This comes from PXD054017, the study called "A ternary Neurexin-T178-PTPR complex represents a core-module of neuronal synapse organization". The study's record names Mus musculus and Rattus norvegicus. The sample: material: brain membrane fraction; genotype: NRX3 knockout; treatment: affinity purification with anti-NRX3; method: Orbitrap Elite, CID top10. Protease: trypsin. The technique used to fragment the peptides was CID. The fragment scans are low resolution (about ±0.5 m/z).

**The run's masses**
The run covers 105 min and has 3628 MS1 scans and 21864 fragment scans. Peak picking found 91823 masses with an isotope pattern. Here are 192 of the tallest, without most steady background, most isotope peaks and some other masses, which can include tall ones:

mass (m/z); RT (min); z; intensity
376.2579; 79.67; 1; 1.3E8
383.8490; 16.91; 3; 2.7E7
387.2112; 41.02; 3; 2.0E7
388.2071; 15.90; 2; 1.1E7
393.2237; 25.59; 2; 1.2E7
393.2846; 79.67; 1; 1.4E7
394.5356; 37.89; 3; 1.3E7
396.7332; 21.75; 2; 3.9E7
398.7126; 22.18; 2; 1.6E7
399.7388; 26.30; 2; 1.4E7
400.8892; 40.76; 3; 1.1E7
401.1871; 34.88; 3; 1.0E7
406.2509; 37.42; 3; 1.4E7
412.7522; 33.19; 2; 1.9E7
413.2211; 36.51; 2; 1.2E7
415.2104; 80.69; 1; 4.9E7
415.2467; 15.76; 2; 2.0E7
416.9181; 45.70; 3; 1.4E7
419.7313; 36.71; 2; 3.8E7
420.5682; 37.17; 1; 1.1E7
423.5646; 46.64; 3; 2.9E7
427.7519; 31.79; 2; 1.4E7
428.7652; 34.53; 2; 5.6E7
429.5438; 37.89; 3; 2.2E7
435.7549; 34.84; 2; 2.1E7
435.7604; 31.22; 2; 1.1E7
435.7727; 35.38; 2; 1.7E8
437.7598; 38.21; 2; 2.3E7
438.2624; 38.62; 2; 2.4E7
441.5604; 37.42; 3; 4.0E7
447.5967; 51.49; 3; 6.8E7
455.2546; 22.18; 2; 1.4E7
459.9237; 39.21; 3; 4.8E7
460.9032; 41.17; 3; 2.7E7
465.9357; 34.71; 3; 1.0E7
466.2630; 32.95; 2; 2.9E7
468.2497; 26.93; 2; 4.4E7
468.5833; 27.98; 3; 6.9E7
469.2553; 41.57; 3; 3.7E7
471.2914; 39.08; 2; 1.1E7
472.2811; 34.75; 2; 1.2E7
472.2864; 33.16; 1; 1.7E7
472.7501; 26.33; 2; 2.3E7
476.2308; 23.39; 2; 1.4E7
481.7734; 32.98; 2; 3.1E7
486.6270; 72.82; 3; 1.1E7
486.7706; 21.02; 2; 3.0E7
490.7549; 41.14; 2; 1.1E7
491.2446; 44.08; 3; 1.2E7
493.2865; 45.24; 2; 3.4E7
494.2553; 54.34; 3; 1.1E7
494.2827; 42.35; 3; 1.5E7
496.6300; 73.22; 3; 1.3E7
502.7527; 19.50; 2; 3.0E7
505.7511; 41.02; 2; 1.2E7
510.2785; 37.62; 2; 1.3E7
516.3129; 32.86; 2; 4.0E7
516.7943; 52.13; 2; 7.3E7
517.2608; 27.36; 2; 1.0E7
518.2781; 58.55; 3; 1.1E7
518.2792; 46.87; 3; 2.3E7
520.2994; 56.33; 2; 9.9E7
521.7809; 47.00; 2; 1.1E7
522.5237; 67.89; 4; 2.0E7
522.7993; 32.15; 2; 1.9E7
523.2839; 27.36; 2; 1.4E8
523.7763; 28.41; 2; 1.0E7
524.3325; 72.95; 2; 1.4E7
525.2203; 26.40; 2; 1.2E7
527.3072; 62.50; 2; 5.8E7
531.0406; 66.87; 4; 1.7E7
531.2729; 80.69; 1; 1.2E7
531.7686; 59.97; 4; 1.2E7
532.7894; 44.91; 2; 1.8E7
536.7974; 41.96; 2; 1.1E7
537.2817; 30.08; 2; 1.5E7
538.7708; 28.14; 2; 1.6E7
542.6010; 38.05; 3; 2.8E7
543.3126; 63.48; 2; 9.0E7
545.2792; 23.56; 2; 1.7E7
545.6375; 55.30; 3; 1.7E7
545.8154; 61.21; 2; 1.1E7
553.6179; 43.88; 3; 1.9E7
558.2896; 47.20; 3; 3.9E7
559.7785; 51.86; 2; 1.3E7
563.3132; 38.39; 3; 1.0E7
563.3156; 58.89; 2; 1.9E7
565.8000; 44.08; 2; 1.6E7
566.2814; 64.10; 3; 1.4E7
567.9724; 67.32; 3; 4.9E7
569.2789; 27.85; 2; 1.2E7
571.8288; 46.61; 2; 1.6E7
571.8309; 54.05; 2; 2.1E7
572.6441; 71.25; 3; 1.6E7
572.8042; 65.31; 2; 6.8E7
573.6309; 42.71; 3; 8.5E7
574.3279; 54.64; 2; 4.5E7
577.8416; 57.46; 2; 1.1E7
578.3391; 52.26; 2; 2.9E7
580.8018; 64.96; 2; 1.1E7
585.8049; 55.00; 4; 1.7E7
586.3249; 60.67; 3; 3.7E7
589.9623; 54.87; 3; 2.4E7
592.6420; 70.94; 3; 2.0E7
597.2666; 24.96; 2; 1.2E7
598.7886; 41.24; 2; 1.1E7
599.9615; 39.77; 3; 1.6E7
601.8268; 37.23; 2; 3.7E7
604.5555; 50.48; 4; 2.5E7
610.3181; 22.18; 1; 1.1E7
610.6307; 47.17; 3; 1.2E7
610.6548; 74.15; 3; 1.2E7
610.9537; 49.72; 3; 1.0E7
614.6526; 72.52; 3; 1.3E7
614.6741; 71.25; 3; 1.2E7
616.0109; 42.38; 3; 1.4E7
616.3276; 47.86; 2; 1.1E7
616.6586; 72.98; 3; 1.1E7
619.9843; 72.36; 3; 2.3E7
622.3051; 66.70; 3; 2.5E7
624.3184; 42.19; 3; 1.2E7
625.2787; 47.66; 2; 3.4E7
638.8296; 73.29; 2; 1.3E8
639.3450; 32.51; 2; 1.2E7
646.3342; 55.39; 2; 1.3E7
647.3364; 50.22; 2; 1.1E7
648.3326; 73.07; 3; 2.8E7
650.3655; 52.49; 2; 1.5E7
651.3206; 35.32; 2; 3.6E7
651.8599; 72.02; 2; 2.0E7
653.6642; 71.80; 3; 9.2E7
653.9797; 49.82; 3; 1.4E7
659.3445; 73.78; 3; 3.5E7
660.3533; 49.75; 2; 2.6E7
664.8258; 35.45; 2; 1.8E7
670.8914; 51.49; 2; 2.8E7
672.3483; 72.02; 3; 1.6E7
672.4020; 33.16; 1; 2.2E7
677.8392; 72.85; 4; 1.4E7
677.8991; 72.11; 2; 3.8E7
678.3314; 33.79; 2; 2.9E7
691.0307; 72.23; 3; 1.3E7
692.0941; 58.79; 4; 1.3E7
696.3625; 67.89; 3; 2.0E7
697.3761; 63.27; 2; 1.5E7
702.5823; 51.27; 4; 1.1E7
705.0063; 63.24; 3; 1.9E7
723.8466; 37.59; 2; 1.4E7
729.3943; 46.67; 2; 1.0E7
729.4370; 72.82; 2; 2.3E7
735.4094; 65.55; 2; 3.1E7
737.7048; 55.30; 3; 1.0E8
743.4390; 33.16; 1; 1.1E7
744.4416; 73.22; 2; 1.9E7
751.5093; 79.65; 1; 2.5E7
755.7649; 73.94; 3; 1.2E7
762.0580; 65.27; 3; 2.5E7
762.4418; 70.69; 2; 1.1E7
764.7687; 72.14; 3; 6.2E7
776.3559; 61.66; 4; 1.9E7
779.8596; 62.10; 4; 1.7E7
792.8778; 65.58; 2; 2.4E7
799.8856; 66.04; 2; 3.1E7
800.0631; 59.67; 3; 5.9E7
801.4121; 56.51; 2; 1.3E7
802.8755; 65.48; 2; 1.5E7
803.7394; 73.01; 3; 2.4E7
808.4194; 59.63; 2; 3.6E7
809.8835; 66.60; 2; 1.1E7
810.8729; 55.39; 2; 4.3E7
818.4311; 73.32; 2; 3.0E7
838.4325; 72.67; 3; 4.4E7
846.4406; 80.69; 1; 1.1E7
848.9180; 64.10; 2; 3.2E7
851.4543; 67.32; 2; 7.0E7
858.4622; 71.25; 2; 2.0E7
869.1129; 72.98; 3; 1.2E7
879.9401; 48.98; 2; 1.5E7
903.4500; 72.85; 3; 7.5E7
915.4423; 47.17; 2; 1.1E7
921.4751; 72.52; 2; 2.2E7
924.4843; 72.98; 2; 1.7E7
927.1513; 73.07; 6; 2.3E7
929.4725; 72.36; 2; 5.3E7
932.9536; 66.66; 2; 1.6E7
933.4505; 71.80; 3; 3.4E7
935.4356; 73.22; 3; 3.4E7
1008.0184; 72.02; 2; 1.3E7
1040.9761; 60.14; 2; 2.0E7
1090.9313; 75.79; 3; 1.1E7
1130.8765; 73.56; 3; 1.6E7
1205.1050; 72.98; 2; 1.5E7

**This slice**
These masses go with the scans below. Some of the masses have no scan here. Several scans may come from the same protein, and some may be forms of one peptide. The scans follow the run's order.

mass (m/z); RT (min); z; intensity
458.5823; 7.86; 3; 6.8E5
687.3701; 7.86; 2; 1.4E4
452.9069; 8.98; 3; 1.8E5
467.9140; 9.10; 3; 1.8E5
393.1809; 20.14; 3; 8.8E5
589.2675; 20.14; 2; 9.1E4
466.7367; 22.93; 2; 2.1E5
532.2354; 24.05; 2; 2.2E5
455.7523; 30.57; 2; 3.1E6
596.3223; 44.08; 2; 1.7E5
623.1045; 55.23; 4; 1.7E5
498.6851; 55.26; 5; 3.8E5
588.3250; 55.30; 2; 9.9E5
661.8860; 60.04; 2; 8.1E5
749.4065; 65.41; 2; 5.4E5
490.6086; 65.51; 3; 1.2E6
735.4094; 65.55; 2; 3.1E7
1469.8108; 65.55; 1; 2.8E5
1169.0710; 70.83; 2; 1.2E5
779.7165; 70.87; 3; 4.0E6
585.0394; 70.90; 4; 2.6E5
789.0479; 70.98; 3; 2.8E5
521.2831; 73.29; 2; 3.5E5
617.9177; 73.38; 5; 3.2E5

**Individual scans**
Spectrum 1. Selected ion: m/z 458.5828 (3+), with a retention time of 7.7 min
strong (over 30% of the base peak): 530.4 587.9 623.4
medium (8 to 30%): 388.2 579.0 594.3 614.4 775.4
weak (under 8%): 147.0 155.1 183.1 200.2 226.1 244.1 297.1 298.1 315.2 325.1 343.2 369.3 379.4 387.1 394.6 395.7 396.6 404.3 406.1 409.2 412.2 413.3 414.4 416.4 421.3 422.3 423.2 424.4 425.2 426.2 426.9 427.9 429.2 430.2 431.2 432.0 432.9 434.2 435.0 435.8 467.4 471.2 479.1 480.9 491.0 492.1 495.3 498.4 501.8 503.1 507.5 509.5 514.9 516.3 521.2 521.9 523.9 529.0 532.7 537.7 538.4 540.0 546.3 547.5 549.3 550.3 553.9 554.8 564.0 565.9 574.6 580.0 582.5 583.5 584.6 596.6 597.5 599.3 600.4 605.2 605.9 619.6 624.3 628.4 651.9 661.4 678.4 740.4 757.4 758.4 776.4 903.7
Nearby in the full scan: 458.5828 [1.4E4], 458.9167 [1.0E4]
Annotation: 550.3 -> y5 | 775.4 -> y7 | 388.2 -> y7++ | 530.4 -> y10++ | 587.9 -> y11++ | 623.4 -> y12++ | 315.2 -> b3 | 471.2 -> b5 | 599.3 -> b6 | 564.0 -> b11++ | 757.4 -> y7-H2O | 579.0 -> y11-H2O++ | 297.1 -> b3-H2O | 614.4 -> b12++ or y12-H2O++ | 600.4 -> b6 isotope | 776.4 -> y7 isotope
Best candidate: KADGVKPQTNSTK, probability 99%
Source protein: Calcium/calmodulin-dependent protein kinase type II subunit beta (Camk2b, P28652, Mus musculus)

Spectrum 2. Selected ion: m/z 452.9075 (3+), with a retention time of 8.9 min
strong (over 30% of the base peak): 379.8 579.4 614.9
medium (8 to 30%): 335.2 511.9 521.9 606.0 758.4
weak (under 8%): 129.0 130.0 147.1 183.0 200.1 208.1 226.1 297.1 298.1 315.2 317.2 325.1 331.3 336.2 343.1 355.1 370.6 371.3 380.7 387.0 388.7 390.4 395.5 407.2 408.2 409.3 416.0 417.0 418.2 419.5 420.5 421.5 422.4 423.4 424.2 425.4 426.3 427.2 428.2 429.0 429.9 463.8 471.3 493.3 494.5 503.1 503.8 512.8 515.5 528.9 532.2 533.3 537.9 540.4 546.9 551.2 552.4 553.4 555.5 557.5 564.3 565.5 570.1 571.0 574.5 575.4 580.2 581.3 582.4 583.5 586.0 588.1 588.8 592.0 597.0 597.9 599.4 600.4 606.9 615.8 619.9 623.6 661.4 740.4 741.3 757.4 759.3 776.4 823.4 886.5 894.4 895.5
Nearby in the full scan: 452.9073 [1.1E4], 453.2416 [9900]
Against scan 1, this peptide measures about 17.03 Da lighter. Shared peaks include scan 1's b3, b5 and b6. Moved by the same mass, divided by the ion's charge: scan 1's y7 to 758.4, y7++ to 379.8, y10++ to 521.9, y11++ to 579.4, y12++ to 614.9.
Annotation: 147.1 -> y1 | 335.2 -> y3 | 661.4 -> y6 | 758.4 -> y7 | 379.8 -> y7++ | 521.9 -> y10++ | 579.4 -> y11++ | 614.9 -> y12++ | 315.2 -> b3 | 471.3 -> b5 | 599.4 -> b6 | 511.9 -> b10++ | 740.4 -> y7-H2O | 297.1 -> b3-H2O | 355.1 -> b4-NH3 | 581.3 -> b6-H2O | 606.0 -> b12++ or y12-H2O++ | 600.4 -> b6 isotope | 741.3 -> y7-H2O isotope | 759.3 -> y7 isotope
Best candidate: KADGVKPQTN(-17.03)STK, probability 50%; alternatively KADGVKPQ(-17.03)TNSTK, probability 20%; alternatively other, probability 30%
Source protein: Calcium/calmodulin-dependent protein kinase type II subunit beta (Camk2b, P28652, Mus musculus), if the peptide is right

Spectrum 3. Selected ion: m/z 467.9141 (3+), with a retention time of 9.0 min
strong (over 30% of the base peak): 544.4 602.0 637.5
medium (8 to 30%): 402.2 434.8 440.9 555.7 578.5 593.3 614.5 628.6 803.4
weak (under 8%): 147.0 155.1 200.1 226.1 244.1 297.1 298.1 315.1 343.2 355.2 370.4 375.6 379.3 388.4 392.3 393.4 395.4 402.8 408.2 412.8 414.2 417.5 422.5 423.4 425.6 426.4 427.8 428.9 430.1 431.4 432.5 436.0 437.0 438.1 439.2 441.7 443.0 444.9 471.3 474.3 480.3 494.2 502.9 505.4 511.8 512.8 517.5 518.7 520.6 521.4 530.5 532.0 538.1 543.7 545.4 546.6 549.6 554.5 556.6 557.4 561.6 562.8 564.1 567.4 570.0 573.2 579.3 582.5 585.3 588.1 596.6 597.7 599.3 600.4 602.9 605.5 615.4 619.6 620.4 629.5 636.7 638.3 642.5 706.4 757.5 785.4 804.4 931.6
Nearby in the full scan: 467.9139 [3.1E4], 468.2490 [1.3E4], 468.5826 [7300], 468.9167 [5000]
Annotation: 803.4 -> y7 | 402.2 -> y7++ | 931.6 -> y8 | 544.4 -> y10++ | 602.0 -> y11++ | 637.5 -> y12++ | 315.1 -> b3 | 471.3 -> b5 | 599.3 -> b6 | 593.3 -> y11-NH3++ or y11-H2O++ | 628.6 -> b12++ or y12-H2O++ | 600.4 -> b6 isotope | 804.4 -> y7 isotope
Best candidate: KADGVKPQT(+27.99)NSTK, probability 35%; alternatively KADGVKPQTNST(+27.99)K, probability 30%; alternatively KADGVKPQTNS(+27.99)TK, probability 25%
Source protein: Calcium/calmodulin-dependent protein kinase type II subunit beta (Camk2b, P28652, Mus musculus)

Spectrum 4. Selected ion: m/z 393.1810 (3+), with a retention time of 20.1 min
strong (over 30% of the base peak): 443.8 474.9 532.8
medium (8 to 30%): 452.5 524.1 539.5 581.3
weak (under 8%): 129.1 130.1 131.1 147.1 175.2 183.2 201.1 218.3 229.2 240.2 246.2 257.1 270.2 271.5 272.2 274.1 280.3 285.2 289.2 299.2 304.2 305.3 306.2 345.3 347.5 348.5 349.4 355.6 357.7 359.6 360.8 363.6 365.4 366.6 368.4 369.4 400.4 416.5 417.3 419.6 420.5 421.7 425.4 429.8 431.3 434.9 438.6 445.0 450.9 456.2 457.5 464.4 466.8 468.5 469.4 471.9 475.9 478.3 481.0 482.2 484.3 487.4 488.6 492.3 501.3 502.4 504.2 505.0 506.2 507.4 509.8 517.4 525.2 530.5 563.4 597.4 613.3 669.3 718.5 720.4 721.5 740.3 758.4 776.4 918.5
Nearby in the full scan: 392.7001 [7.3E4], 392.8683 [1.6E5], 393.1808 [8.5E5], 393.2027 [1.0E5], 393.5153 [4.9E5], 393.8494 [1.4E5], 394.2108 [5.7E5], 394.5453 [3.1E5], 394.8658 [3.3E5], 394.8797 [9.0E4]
Annotation: 147.1 -> y1 | 452.5 -> y4 | 581.3 -> y5 | 359.6 -> y6++ | 532.8 -> y9++ | 274.1 -> b2 | 299.2 -> b5++ | 363.6 -> b6++ | 129.1 -> y1-H2O | 201.1 -> y2-NH3 | 443.8 -> y8-H2O++ | 524.1 -> y9-H2O++ or y9-NH3++
Best candidate: LC(+57.02)T(+27.99)GHEYAAK, probability 85%; alternatively other, probability 15%
Source protein: Calcium/calmodulin-dependent protein kinase type II subunit beta (Camk2b, P28652, Mus musculus)

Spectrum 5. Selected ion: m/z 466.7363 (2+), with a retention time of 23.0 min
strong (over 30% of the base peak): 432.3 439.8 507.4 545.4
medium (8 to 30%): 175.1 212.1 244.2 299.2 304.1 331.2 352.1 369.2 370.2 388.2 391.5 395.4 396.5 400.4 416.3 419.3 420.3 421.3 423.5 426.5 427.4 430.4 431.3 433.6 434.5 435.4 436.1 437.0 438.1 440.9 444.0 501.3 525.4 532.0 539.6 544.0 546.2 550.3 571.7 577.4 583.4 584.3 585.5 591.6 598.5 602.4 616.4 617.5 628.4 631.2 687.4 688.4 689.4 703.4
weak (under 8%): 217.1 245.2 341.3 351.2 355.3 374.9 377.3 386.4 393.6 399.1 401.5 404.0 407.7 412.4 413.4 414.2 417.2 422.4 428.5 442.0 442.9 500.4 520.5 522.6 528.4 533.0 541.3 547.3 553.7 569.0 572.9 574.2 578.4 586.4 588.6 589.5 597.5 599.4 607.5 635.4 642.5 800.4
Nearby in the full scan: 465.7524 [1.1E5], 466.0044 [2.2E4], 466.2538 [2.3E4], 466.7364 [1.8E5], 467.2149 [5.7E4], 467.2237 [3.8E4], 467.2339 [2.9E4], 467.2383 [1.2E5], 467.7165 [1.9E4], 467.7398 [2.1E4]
Annotation: 244.2 -> y2 | 331.2 -> y3 | 432.3 -> y4 | 545.4 -> y5 | 616.4 -> y6 | 703.4 -> y7 | 388.2 -> b4 | 501.3 -> b5 | 414.2 -> y4-H2O | 212.1 -> b2-H2O | 299.2 -> b3-H2O | 370.2 -> b4-H2O | 584.3 -> b6-H2O | 546.2 -> y5 isotope | 617.5 -> y6 isotope
Best candidate: (+27.99)-NSSAITSPK, probability 65%; alternatively NS(+27.99)SAITSPK, probability 20%
Source protein: Calcium/calmodulin-dependent protein kinase type II subunit beta (Camk2b, P28652, Mus musculus)

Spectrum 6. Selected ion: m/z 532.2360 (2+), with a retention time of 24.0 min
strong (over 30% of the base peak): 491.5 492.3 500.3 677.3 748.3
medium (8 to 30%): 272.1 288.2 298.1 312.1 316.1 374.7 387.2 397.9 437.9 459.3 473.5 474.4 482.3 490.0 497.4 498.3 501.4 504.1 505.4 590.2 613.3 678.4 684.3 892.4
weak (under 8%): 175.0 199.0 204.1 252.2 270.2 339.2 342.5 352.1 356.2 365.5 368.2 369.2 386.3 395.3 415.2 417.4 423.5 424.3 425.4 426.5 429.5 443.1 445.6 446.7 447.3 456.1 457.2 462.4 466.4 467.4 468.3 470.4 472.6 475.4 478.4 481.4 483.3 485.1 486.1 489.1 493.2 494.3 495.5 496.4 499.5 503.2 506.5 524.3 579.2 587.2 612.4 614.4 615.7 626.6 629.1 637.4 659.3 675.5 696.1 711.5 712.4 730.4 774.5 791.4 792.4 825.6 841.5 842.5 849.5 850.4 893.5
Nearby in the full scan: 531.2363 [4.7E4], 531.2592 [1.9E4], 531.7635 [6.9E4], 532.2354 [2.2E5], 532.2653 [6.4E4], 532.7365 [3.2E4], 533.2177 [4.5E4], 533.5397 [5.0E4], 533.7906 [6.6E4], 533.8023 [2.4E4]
Annotation: 175.0 -> y1 | 312.1 -> y2 | 459.3 -> y3 | 590.2 -> y4 | 677.3 -> y5 | 748.3 -> y6 | 374.7 -> y6++ | 316.1 -> b3 | 387.2 -> b4 | 474.4 -> b5 | 199.0 -> b2-H2O | 298.1 -> b3-H2O | 369.2 -> b4-H2O | 587.2 -> b6-H2O | 288.2 -> a3 | 475.4 -> b5 isotope | 678.4 -> y5 isotope
Best candidate: (+27.99)-STVASMM(+15.99)HR, probability 60%; alternatively ST(+27.99)VASMM(+15.99)HR, probability 15%; alternatively S(+27.99)TVASMM(+15.99)HR, probability 10%; alternatively (+27.99)-STVASM(+15.99)MHR, probability 10%
Source protein: Calcium/calmodulin-dependent protein kinase type II subunit beta (Camk2b, P28652, Mus musculus) (or a close relative)

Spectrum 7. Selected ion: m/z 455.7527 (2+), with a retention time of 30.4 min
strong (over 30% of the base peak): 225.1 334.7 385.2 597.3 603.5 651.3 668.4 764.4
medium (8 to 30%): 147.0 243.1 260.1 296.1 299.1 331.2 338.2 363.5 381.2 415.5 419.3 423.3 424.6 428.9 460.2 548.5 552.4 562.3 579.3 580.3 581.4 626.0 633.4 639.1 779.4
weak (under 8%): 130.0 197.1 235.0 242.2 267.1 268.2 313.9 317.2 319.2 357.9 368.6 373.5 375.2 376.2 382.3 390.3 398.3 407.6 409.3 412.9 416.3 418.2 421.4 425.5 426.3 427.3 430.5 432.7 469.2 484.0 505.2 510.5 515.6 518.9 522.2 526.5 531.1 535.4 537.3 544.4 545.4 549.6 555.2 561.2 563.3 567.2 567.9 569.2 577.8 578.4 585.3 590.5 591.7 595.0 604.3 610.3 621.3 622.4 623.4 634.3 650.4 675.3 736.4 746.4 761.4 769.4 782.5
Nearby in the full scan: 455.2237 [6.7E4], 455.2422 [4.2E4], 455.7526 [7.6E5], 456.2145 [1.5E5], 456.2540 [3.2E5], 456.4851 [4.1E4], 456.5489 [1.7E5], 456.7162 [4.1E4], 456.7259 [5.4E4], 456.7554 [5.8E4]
Annotation: 147.0 -> y1 | 260.1 -> y2 | 331.2 -> y3 | 460.2 -> y4 | 597.3 -> y5 | 299.1 -> y5++ | 668.4 -> y6 | 334.7 -> y6++ | 769.4 -> y7 | 385.2 -> y7++ | 243.1 -> b2 | 580.3 -> b5 | 651.3 -> b6 | 764.4 -> b7 | 242.2 -> y2-H2O | 579.3 -> y5-H2O | 225.1 -> b2-H2O | 296.1 -> b3-H2O | 562.3 -> b5-H2O | 633.4 -> b6-H2O | 746.4 -> b7-H2O | 563.3 -> b5-H2O isotope | 581.4 -> b5 isotope | 634.3 -> b6-H2O isotope
Best candidate: (+27.99)-ITAHEALK, probability 90%
Source protein: Calcium/calmodulin-dependent protein kinase type II subunit beta (Camk2b, P28652, Mus musculus)

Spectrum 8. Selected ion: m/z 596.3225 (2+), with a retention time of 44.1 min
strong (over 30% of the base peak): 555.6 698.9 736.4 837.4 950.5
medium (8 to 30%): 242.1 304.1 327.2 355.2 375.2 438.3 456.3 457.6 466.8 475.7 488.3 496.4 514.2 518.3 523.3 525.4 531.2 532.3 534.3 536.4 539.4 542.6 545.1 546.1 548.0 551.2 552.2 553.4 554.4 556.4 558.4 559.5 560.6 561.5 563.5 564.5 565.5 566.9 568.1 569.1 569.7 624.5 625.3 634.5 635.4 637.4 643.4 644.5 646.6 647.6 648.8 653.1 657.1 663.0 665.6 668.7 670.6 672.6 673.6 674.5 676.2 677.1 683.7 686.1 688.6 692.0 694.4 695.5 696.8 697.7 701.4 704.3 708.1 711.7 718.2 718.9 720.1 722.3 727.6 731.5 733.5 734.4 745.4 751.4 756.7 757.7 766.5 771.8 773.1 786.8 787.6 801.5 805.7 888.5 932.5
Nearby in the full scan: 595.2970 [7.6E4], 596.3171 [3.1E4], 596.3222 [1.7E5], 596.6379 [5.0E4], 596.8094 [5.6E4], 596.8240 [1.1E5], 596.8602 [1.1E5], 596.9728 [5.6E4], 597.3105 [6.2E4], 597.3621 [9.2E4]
Annotation: 304.1 -> y2 | 375.2 -> y3 | 488.3 -> y4 | 635.4 -> y5 | 736.4 -> y6 | 837.4 -> y7 | 950.5 -> y8 | 242.1 -> b3 | 355.2 -> b4 | 456.3 -> b5 | 704.3 -> b7 | 888.5 -> b9 | 438.3 -> b5-H2O | 327.2 -> a4
Best candidate: GAILTTM(+15.99)LAT(+27.99)R, probability 90%
Source protein: Calcium/calmodulin-dependent protein kinase type II subunit beta (Camk2b, P28652, Mus musculus) (or a close relative)

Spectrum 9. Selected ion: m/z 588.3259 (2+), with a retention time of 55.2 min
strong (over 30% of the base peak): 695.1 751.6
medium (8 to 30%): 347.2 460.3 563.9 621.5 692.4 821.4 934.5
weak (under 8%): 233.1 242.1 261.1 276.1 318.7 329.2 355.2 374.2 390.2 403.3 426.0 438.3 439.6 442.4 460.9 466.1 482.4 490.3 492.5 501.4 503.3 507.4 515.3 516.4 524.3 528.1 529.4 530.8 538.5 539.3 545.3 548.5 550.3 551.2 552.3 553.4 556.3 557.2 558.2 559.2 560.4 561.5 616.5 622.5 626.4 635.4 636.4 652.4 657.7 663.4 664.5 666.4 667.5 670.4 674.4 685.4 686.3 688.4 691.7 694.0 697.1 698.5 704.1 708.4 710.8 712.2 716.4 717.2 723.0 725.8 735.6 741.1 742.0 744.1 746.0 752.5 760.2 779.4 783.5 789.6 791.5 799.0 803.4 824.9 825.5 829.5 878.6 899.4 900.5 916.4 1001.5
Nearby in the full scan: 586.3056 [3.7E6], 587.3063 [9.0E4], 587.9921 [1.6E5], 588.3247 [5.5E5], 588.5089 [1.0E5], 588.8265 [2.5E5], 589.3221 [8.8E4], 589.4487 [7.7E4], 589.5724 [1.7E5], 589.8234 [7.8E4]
Compared with scan 8, the neutral mass is about 15.99 Da lighter. Recurring here: scan 8's b3 and b4. Shifted by that mass: scan 8's y7 to 821.4, y8 to 934.5.
Annotation: 276.1 -> y2 | 347.2 -> y3 | 460.3 -> y4 | 692.4 -> y6 | 821.4 -> y7 | 934.5 -> y8 | 242.1 -> b3 | 355.2 -> b4 | 716.4 -> b7 | 829.5 -> b8 | 900.5 -> b9 | 1001.5 -> b10 | 674.4 -> y6-H2O | 803.4 -> y7-H2O | 717.2 -> b7 isotope
Best candidate: GAILT(+27.99)TMLATR, probability 85%; alternatively other, probability 15%
Source protein: Calcium/calmodulin-dependent protein kinase type II subunit beta (Camk2b, P28652, Mus musculus) (or a close relative)

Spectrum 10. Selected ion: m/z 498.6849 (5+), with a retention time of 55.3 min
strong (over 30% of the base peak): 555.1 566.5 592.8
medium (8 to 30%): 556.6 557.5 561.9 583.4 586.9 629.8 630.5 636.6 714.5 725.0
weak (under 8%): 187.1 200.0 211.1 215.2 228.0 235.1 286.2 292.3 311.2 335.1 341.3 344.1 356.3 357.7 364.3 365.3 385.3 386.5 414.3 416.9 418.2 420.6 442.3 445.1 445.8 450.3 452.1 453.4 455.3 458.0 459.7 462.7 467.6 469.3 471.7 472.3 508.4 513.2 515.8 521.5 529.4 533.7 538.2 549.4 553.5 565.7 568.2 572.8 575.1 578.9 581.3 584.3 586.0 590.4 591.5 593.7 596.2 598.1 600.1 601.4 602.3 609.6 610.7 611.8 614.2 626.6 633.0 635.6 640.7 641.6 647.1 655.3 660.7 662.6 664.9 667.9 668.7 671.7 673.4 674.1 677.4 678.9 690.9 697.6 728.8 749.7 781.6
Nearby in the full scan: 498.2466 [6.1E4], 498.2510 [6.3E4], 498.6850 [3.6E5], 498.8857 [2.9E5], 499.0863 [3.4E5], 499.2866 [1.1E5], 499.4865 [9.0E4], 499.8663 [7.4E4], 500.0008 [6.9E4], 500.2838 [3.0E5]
Annotation: 725.0 -> y13++ | 555.1 -> y15+++ | 592.8 -> y16+++ | 636.6 -> y17+++ | 341.3 -> b3 | 455.3 -> b4 | 583.4 -> b5 | 714.5 -> b6 | 586.9 -> y16-H2O+++ | 630.5 -> y17-H2O+++ | 566.5 -> b5-NH3 | 584.3 -> b5 isotope
Best candidate: NLINQMLTINPAKRITAHEALK, probability 99%
Source protein: Calcium/calmodulin-dependent protein kinase type II subunit beta (Camk2b, P28652, Mus musculus)

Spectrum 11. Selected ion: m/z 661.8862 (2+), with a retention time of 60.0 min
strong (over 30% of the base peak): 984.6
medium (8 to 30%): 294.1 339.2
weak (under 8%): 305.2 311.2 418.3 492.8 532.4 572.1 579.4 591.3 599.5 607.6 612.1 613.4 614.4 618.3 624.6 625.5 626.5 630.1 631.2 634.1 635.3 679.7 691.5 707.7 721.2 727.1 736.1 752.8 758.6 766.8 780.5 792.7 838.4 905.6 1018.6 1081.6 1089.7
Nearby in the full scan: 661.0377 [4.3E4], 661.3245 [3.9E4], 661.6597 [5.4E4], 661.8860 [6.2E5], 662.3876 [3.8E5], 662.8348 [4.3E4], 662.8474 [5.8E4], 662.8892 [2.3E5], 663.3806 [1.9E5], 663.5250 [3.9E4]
Annotation: 984.6 -> y9 | 613.4 -> y11++ | 339.2 -> b3 | 311.2 -> a3
Best candidate: D(-18.01)LKPENLLLASK, probability 90%
Source protein: Calcium/calmodulin-dependent protein kinase type II subunit beta (Camk2b, P28652, Mus musculus) (or a close relative)

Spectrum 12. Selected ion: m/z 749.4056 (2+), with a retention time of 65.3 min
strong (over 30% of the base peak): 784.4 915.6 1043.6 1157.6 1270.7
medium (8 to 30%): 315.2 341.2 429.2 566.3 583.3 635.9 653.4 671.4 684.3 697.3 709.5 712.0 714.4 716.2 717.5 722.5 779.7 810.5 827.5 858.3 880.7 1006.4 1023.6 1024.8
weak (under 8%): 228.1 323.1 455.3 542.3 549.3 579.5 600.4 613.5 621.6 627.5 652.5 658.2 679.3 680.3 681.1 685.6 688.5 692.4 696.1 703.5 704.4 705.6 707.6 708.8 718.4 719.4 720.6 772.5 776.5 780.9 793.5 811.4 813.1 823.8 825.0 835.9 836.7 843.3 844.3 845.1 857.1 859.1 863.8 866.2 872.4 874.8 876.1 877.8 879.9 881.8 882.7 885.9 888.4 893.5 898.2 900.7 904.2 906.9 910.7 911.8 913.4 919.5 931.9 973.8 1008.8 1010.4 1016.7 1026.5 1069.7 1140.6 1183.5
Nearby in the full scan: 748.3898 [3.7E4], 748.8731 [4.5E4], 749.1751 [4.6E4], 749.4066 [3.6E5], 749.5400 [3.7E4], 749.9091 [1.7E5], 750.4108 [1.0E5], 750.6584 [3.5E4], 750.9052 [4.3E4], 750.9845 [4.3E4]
Against scan 10, the neutral mass is about 991.59 Da lighter. The peaks in common include that scan's b3, b4, b5 and b6.
Annotation: 315.2 -> y3 | 429.2 -> y4 | 542.3 -> y5 | 671.4 -> y6 | 784.4 -> y7 | 915.6 -> y8 | 1043.6 -> y9 | 1157.6 -> y10 | 1270.7 -> y11 | 635.9 -> y11++ | 228.1 -> b2 | 341.2 -> b3 | 455.3 -> b4 | 583.3 -> b5 | 714.4 -> b6 | 827.5 -> b7 | 1069.7 -> b9 | 1183.5 -> b10 | 653.4 -> y6-H2O | 1026.5 -> y9-NH3 | 1140.6 -> y10-NH3 | 323.1 -> b3-H2O | 566.3 -> b5-NH3 | 697.3 -> b6-NH3 | 810.5 -> b7-NH3 | 811.4 -> b7-NH3 isotope
Best candidate: NLINQMLT(+27.99)INPAK, probability 90%
Source protein: Calcium/calmodulin-dependent protein kinase type II subunit beta (Camk2b, P28652, Mus musculus) (or a close relative)

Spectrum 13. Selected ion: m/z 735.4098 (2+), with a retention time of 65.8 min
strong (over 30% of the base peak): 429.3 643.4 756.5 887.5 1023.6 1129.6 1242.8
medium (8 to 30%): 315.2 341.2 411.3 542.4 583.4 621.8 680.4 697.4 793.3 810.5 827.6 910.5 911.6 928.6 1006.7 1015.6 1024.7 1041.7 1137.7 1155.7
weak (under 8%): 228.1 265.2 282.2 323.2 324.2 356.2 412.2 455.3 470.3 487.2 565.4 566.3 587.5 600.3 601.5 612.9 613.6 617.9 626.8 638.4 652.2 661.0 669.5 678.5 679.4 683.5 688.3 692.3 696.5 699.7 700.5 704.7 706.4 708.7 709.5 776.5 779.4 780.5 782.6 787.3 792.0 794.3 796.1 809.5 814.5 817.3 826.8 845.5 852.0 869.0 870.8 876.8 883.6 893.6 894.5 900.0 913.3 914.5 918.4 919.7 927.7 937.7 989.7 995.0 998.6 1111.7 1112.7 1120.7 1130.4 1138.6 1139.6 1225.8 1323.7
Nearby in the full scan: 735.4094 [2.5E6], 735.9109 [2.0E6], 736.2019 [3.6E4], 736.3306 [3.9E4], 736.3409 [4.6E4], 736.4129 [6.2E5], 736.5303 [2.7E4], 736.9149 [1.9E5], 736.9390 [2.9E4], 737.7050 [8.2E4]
Compared with scan 12, the neutral mass is about 27.99 Da lighter. Recurring here: that scan's b2, b3, b4, b5, b7, y3, y4 and y5. Moved by the same mass: scan 12's b9 to 1041.7, b10 to 1155.7, y6 to 643.4, y7 to 756.5, y8 to 887.5.
Annotation: 315.2 -> y3 | 429.3 -> y4 | 542.4 -> y5 | 643.4 -> y6 | 756.5 -> y7 | 887.5 -> y8 | 1015.6 -> y9 | 1129.6 -> y10 | 1242.8 -> y11 | 621.8 -> y11++ | 228.1 -> b2 | 341.2 -> b3 | 455.3 -> b4 | 583.4 -> b5 | 827.6 -> b7 | 928.6 -> b8 | 1041.7 -> b9 | 1155.7 -> b10 | 1323.7 -> b12 | 411.3 -> y4-H2O | 998.6 -> y9-NH3 | 1111.7 -> y10-H2O | 1112.7 -> y10-NH3 | 1225.8 -> y11-NH3 | 323.2 -> b3-H2O | 566.3 -> b5-NH3 | 697.4 -> b6-NH3 | 809.5 -> b7-H2O | 810.5 -> b7-NH3 | 910.5 -> b8-H2O | 1023.6 -> b9-H2O | 1137.7 -> b10-H2O | 1024.7 -> b9-H2O isotope
Best candidate: NLINQMLTINPAK, probability 99%
Source protein: Calcium/calmodulin-dependent protein kinase type II subunit beta (Camk2b, P28652, Mus musculus) (or a close relative)

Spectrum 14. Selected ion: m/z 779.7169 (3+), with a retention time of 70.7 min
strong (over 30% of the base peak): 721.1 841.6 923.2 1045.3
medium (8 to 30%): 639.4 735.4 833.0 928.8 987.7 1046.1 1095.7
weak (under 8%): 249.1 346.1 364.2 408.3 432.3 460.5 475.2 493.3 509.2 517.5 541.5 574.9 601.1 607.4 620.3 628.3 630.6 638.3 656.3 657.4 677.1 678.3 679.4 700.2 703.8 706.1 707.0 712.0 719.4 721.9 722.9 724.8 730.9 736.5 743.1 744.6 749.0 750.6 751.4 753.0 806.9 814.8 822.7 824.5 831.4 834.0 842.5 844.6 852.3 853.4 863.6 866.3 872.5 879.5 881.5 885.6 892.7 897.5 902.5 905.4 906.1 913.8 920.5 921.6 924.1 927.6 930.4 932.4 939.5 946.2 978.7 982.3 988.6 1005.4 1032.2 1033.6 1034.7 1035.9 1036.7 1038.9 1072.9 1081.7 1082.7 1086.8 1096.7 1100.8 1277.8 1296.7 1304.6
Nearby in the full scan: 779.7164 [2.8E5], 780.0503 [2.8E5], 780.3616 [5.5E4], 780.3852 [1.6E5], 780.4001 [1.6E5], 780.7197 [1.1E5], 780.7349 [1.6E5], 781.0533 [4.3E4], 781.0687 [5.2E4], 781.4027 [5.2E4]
Annotation: 460.5 -> y4 | 607.4 -> y5 | 735.4 -> y7 | 863.6 -> y8 | 920.5 -> y9 | 1033.6 -> y10 | 517.5 -> y10++ | 574.9 -> y11++ | 639.4 -> y12++ | 721.1 -> y13++ | 841.6 -> y15++ | 923.2 -> y16++ | 987.7 -> y17++ | 1045.3 -> y18++ | 1095.7 -> y19++ | 249.1 -> b2 | 493.3 -> b4 | 897.5 -> b7 | 939.5 -> b16++ | 902.5 -> y9-H2O | 346.1 -> b3-H2O | 879.5 -> b7-H2O | 736.5 -> y7 isotope | 921.6 -> y9 isotope | 1034.7 -> y10 isotope
Best candidate: FTDEYQLYEDIGKGAFSVVR, probability 99%
Source protein: Calcium/calmodulin-dependent protein kinase type II subunit beta (Camk2b, P28652, Mus musculus)

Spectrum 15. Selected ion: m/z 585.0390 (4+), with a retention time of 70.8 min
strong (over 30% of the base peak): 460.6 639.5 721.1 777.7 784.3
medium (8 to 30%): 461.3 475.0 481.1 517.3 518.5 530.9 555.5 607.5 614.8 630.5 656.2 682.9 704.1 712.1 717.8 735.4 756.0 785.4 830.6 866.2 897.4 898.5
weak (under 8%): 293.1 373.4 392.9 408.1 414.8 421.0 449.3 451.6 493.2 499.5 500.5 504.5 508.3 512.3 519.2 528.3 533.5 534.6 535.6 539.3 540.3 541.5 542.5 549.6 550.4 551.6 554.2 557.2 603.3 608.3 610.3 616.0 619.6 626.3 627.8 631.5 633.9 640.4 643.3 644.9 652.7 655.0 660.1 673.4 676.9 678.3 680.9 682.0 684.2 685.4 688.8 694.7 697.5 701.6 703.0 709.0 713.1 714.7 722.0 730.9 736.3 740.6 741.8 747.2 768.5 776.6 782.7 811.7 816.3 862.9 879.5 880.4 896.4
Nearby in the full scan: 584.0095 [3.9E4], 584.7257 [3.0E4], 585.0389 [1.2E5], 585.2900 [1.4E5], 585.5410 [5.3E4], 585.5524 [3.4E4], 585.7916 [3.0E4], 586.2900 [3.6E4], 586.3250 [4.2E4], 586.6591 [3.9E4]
Same neutral mass as scan 14, in a different charge state and at about the same time. Recurring here: scan 14's b4, b7, y5, y7, y10++, y12++ and y13++.
Annotation: 607.5 -> y5 | 678.3 -> y6 | 735.4 -> y7 | 517.3 -> y10++ | 639.5 -> y12++ | 721.1 -> y13++ | 481.1 -> y13+++ | 777.7 -> y14++ | 493.2 -> b4 | 656.2 -> b5 | 784.3 -> b6 | 897.4 -> b7 | 830.6 -> b14++ | 866.2 -> b15++ | 630.5 -> y12-H2O++ | 712.1 -> y13-H2O++ | 460.6 -> y4 or y9++ | 608.3 -> y5 isotope | 736.3 -> y7 isotope | 785.4 -> b6 isotope | 898.5 -> b7 isotope
Best candidate: FTDEYQLYEDIGKGAFSVVR, probability 99%
Source protein: Calcium/calmodulin-dependent protein kinase type II subunit beta (Camk2b, P28652, Mus musculus)

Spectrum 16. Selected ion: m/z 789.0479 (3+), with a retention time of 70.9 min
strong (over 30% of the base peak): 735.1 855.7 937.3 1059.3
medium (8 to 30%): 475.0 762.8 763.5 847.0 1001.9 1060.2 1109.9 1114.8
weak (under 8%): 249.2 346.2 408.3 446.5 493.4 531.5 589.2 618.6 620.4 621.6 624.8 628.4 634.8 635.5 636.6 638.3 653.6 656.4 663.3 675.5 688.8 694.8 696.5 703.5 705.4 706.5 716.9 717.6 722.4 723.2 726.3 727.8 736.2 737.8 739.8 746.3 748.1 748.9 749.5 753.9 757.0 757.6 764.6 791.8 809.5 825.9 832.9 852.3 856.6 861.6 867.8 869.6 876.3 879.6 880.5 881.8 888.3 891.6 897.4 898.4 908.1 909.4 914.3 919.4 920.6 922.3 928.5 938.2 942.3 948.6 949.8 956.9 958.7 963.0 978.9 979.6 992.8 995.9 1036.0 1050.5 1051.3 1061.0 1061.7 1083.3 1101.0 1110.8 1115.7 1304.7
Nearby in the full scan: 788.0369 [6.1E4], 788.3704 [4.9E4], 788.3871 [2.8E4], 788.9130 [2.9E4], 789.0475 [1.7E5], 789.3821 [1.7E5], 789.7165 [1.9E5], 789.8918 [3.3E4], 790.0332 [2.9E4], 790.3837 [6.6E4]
Relative to scan 14, this peptide measures about 27.99 Da heavier. Recurring here: scan 14's b4 and b7. Moved by the same mass: that scan's y5 to 635.5, y7 to 763.5, y8 to 891.6, y9 to 948.6, y10 to 1061.7.
Annotation: 635.5 -> y5 | 763.5 -> y7 | 891.6 -> y8 | 948.6 -> y9 | 475.0 -> y9++ | 1061.7 -> y10 | 531.5 -> y10++ | 589.2 -> y11++ | 735.1 -> y13++ | 791.8 -> y14++ | 855.7 -> y15++ | 937.3 -> y16++ | 1001.9 -> y17++ | 1059.3 -> y18++ | 1109.9 -> y19++ | 493.4 -> b4 | 656.4 -> b5 | 897.4 -> b7 | 1304.7 -> b10 | 346.2 -> b3-H2O | 638.3 -> b5-H2O | 880.5 -> b7-NH3 | 636.6 -> y5 isotope | 764.6 -> y7 isotope | 898.4 -> b7 isotope
Best candidate: FTDEYQLYEDIGKGAFS(+27.99)VVR, probability 80%; alternatively other, probability 20%
Source protein: Calcium/calmodulin-dependent protein kinase type II subunit beta (Camk2b, P28652, Mus musculus), if the peptide is right

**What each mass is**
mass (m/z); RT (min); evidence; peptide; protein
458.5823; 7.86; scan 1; KADGVKPQTNSTK; Camk2b
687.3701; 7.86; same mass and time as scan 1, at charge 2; KADGVKPQTNSTK; Camk2b
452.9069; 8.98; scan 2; KADGVKPQTN(-17.03)STK (uncertain); Camk2b, if the peptide is right
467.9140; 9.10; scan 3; KADGVKPQT(+27.99)NSTK (site uncertain); Camk2b
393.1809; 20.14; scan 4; LC(+57.02)T(+27.99)GHEYAAK; Camk2b
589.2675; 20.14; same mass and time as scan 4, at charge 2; LC(+57.02)T(+27.99)GHEYAAK; Camk2b
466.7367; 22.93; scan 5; (+27.99)-NSSAITSPK (site uncertain); Camk2b
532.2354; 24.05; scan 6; (+27.99)-STVASMM(+15.99)HR (site uncertain); Camk2b (or a close relative)
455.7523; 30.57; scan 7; (+27.99)-ITAHEALK; Camk2b
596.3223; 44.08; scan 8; GAILTTM(+15.99)LAT(+27.99)R; Camk2b (or a close relative)
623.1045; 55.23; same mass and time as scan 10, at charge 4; NLINQMLTINPAKRITAHEALK; Camk2b
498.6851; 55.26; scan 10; NLINQMLTINPAKRITAHEALK; Camk2b
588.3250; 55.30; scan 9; GAILT(+27.99)TMLATR; Camk2b (or a close relative)
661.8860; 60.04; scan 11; D(-18.01)LKPENLLLASK; Camk2b (or a close relative)
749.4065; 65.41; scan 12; NLINQMLT(+27.99)INPAK; Camk2b (or a close relative)
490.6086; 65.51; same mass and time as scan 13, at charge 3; NLINQMLTINPAK; Camk2b (or a close relative)
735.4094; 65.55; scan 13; NLINQMLTINPAK; Camk2b (or a close relative)
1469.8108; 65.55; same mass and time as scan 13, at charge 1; NLINQMLTINPAK; Camk2b (or a close relative)
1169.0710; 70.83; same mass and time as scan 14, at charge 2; FTDEYQLYEDIGKGAFSVVR; Camk2b
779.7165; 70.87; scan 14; FTDEYQLYEDIGKGAFSVVR; Camk2b
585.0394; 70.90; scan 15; FTDEYQLYEDIGKGAFSVVR; Camk2b
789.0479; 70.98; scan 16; FTDEYQLYEDIGKGAFS(+27.99)VVR (uncertain); Camk2b, if the peptide is right
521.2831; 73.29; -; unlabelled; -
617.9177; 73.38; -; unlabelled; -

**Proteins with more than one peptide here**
- Scans 1, 3, 4, 5, 6, 7, 8, 9, 10, 11, 12, 13, 14 and 15: 10 peptides of Calcium/calmodulin-dependent protein kinase type II subunit beta (Camk2b, P28652, Mus musculus). These scans cover residues 10-29, 34-43, 136-147, 247-268, 276-284, 302-312 and 348-369 of its 542 residues. 4 of the peptides could also come from a close relative. Scans 2 and 16 may belong here too.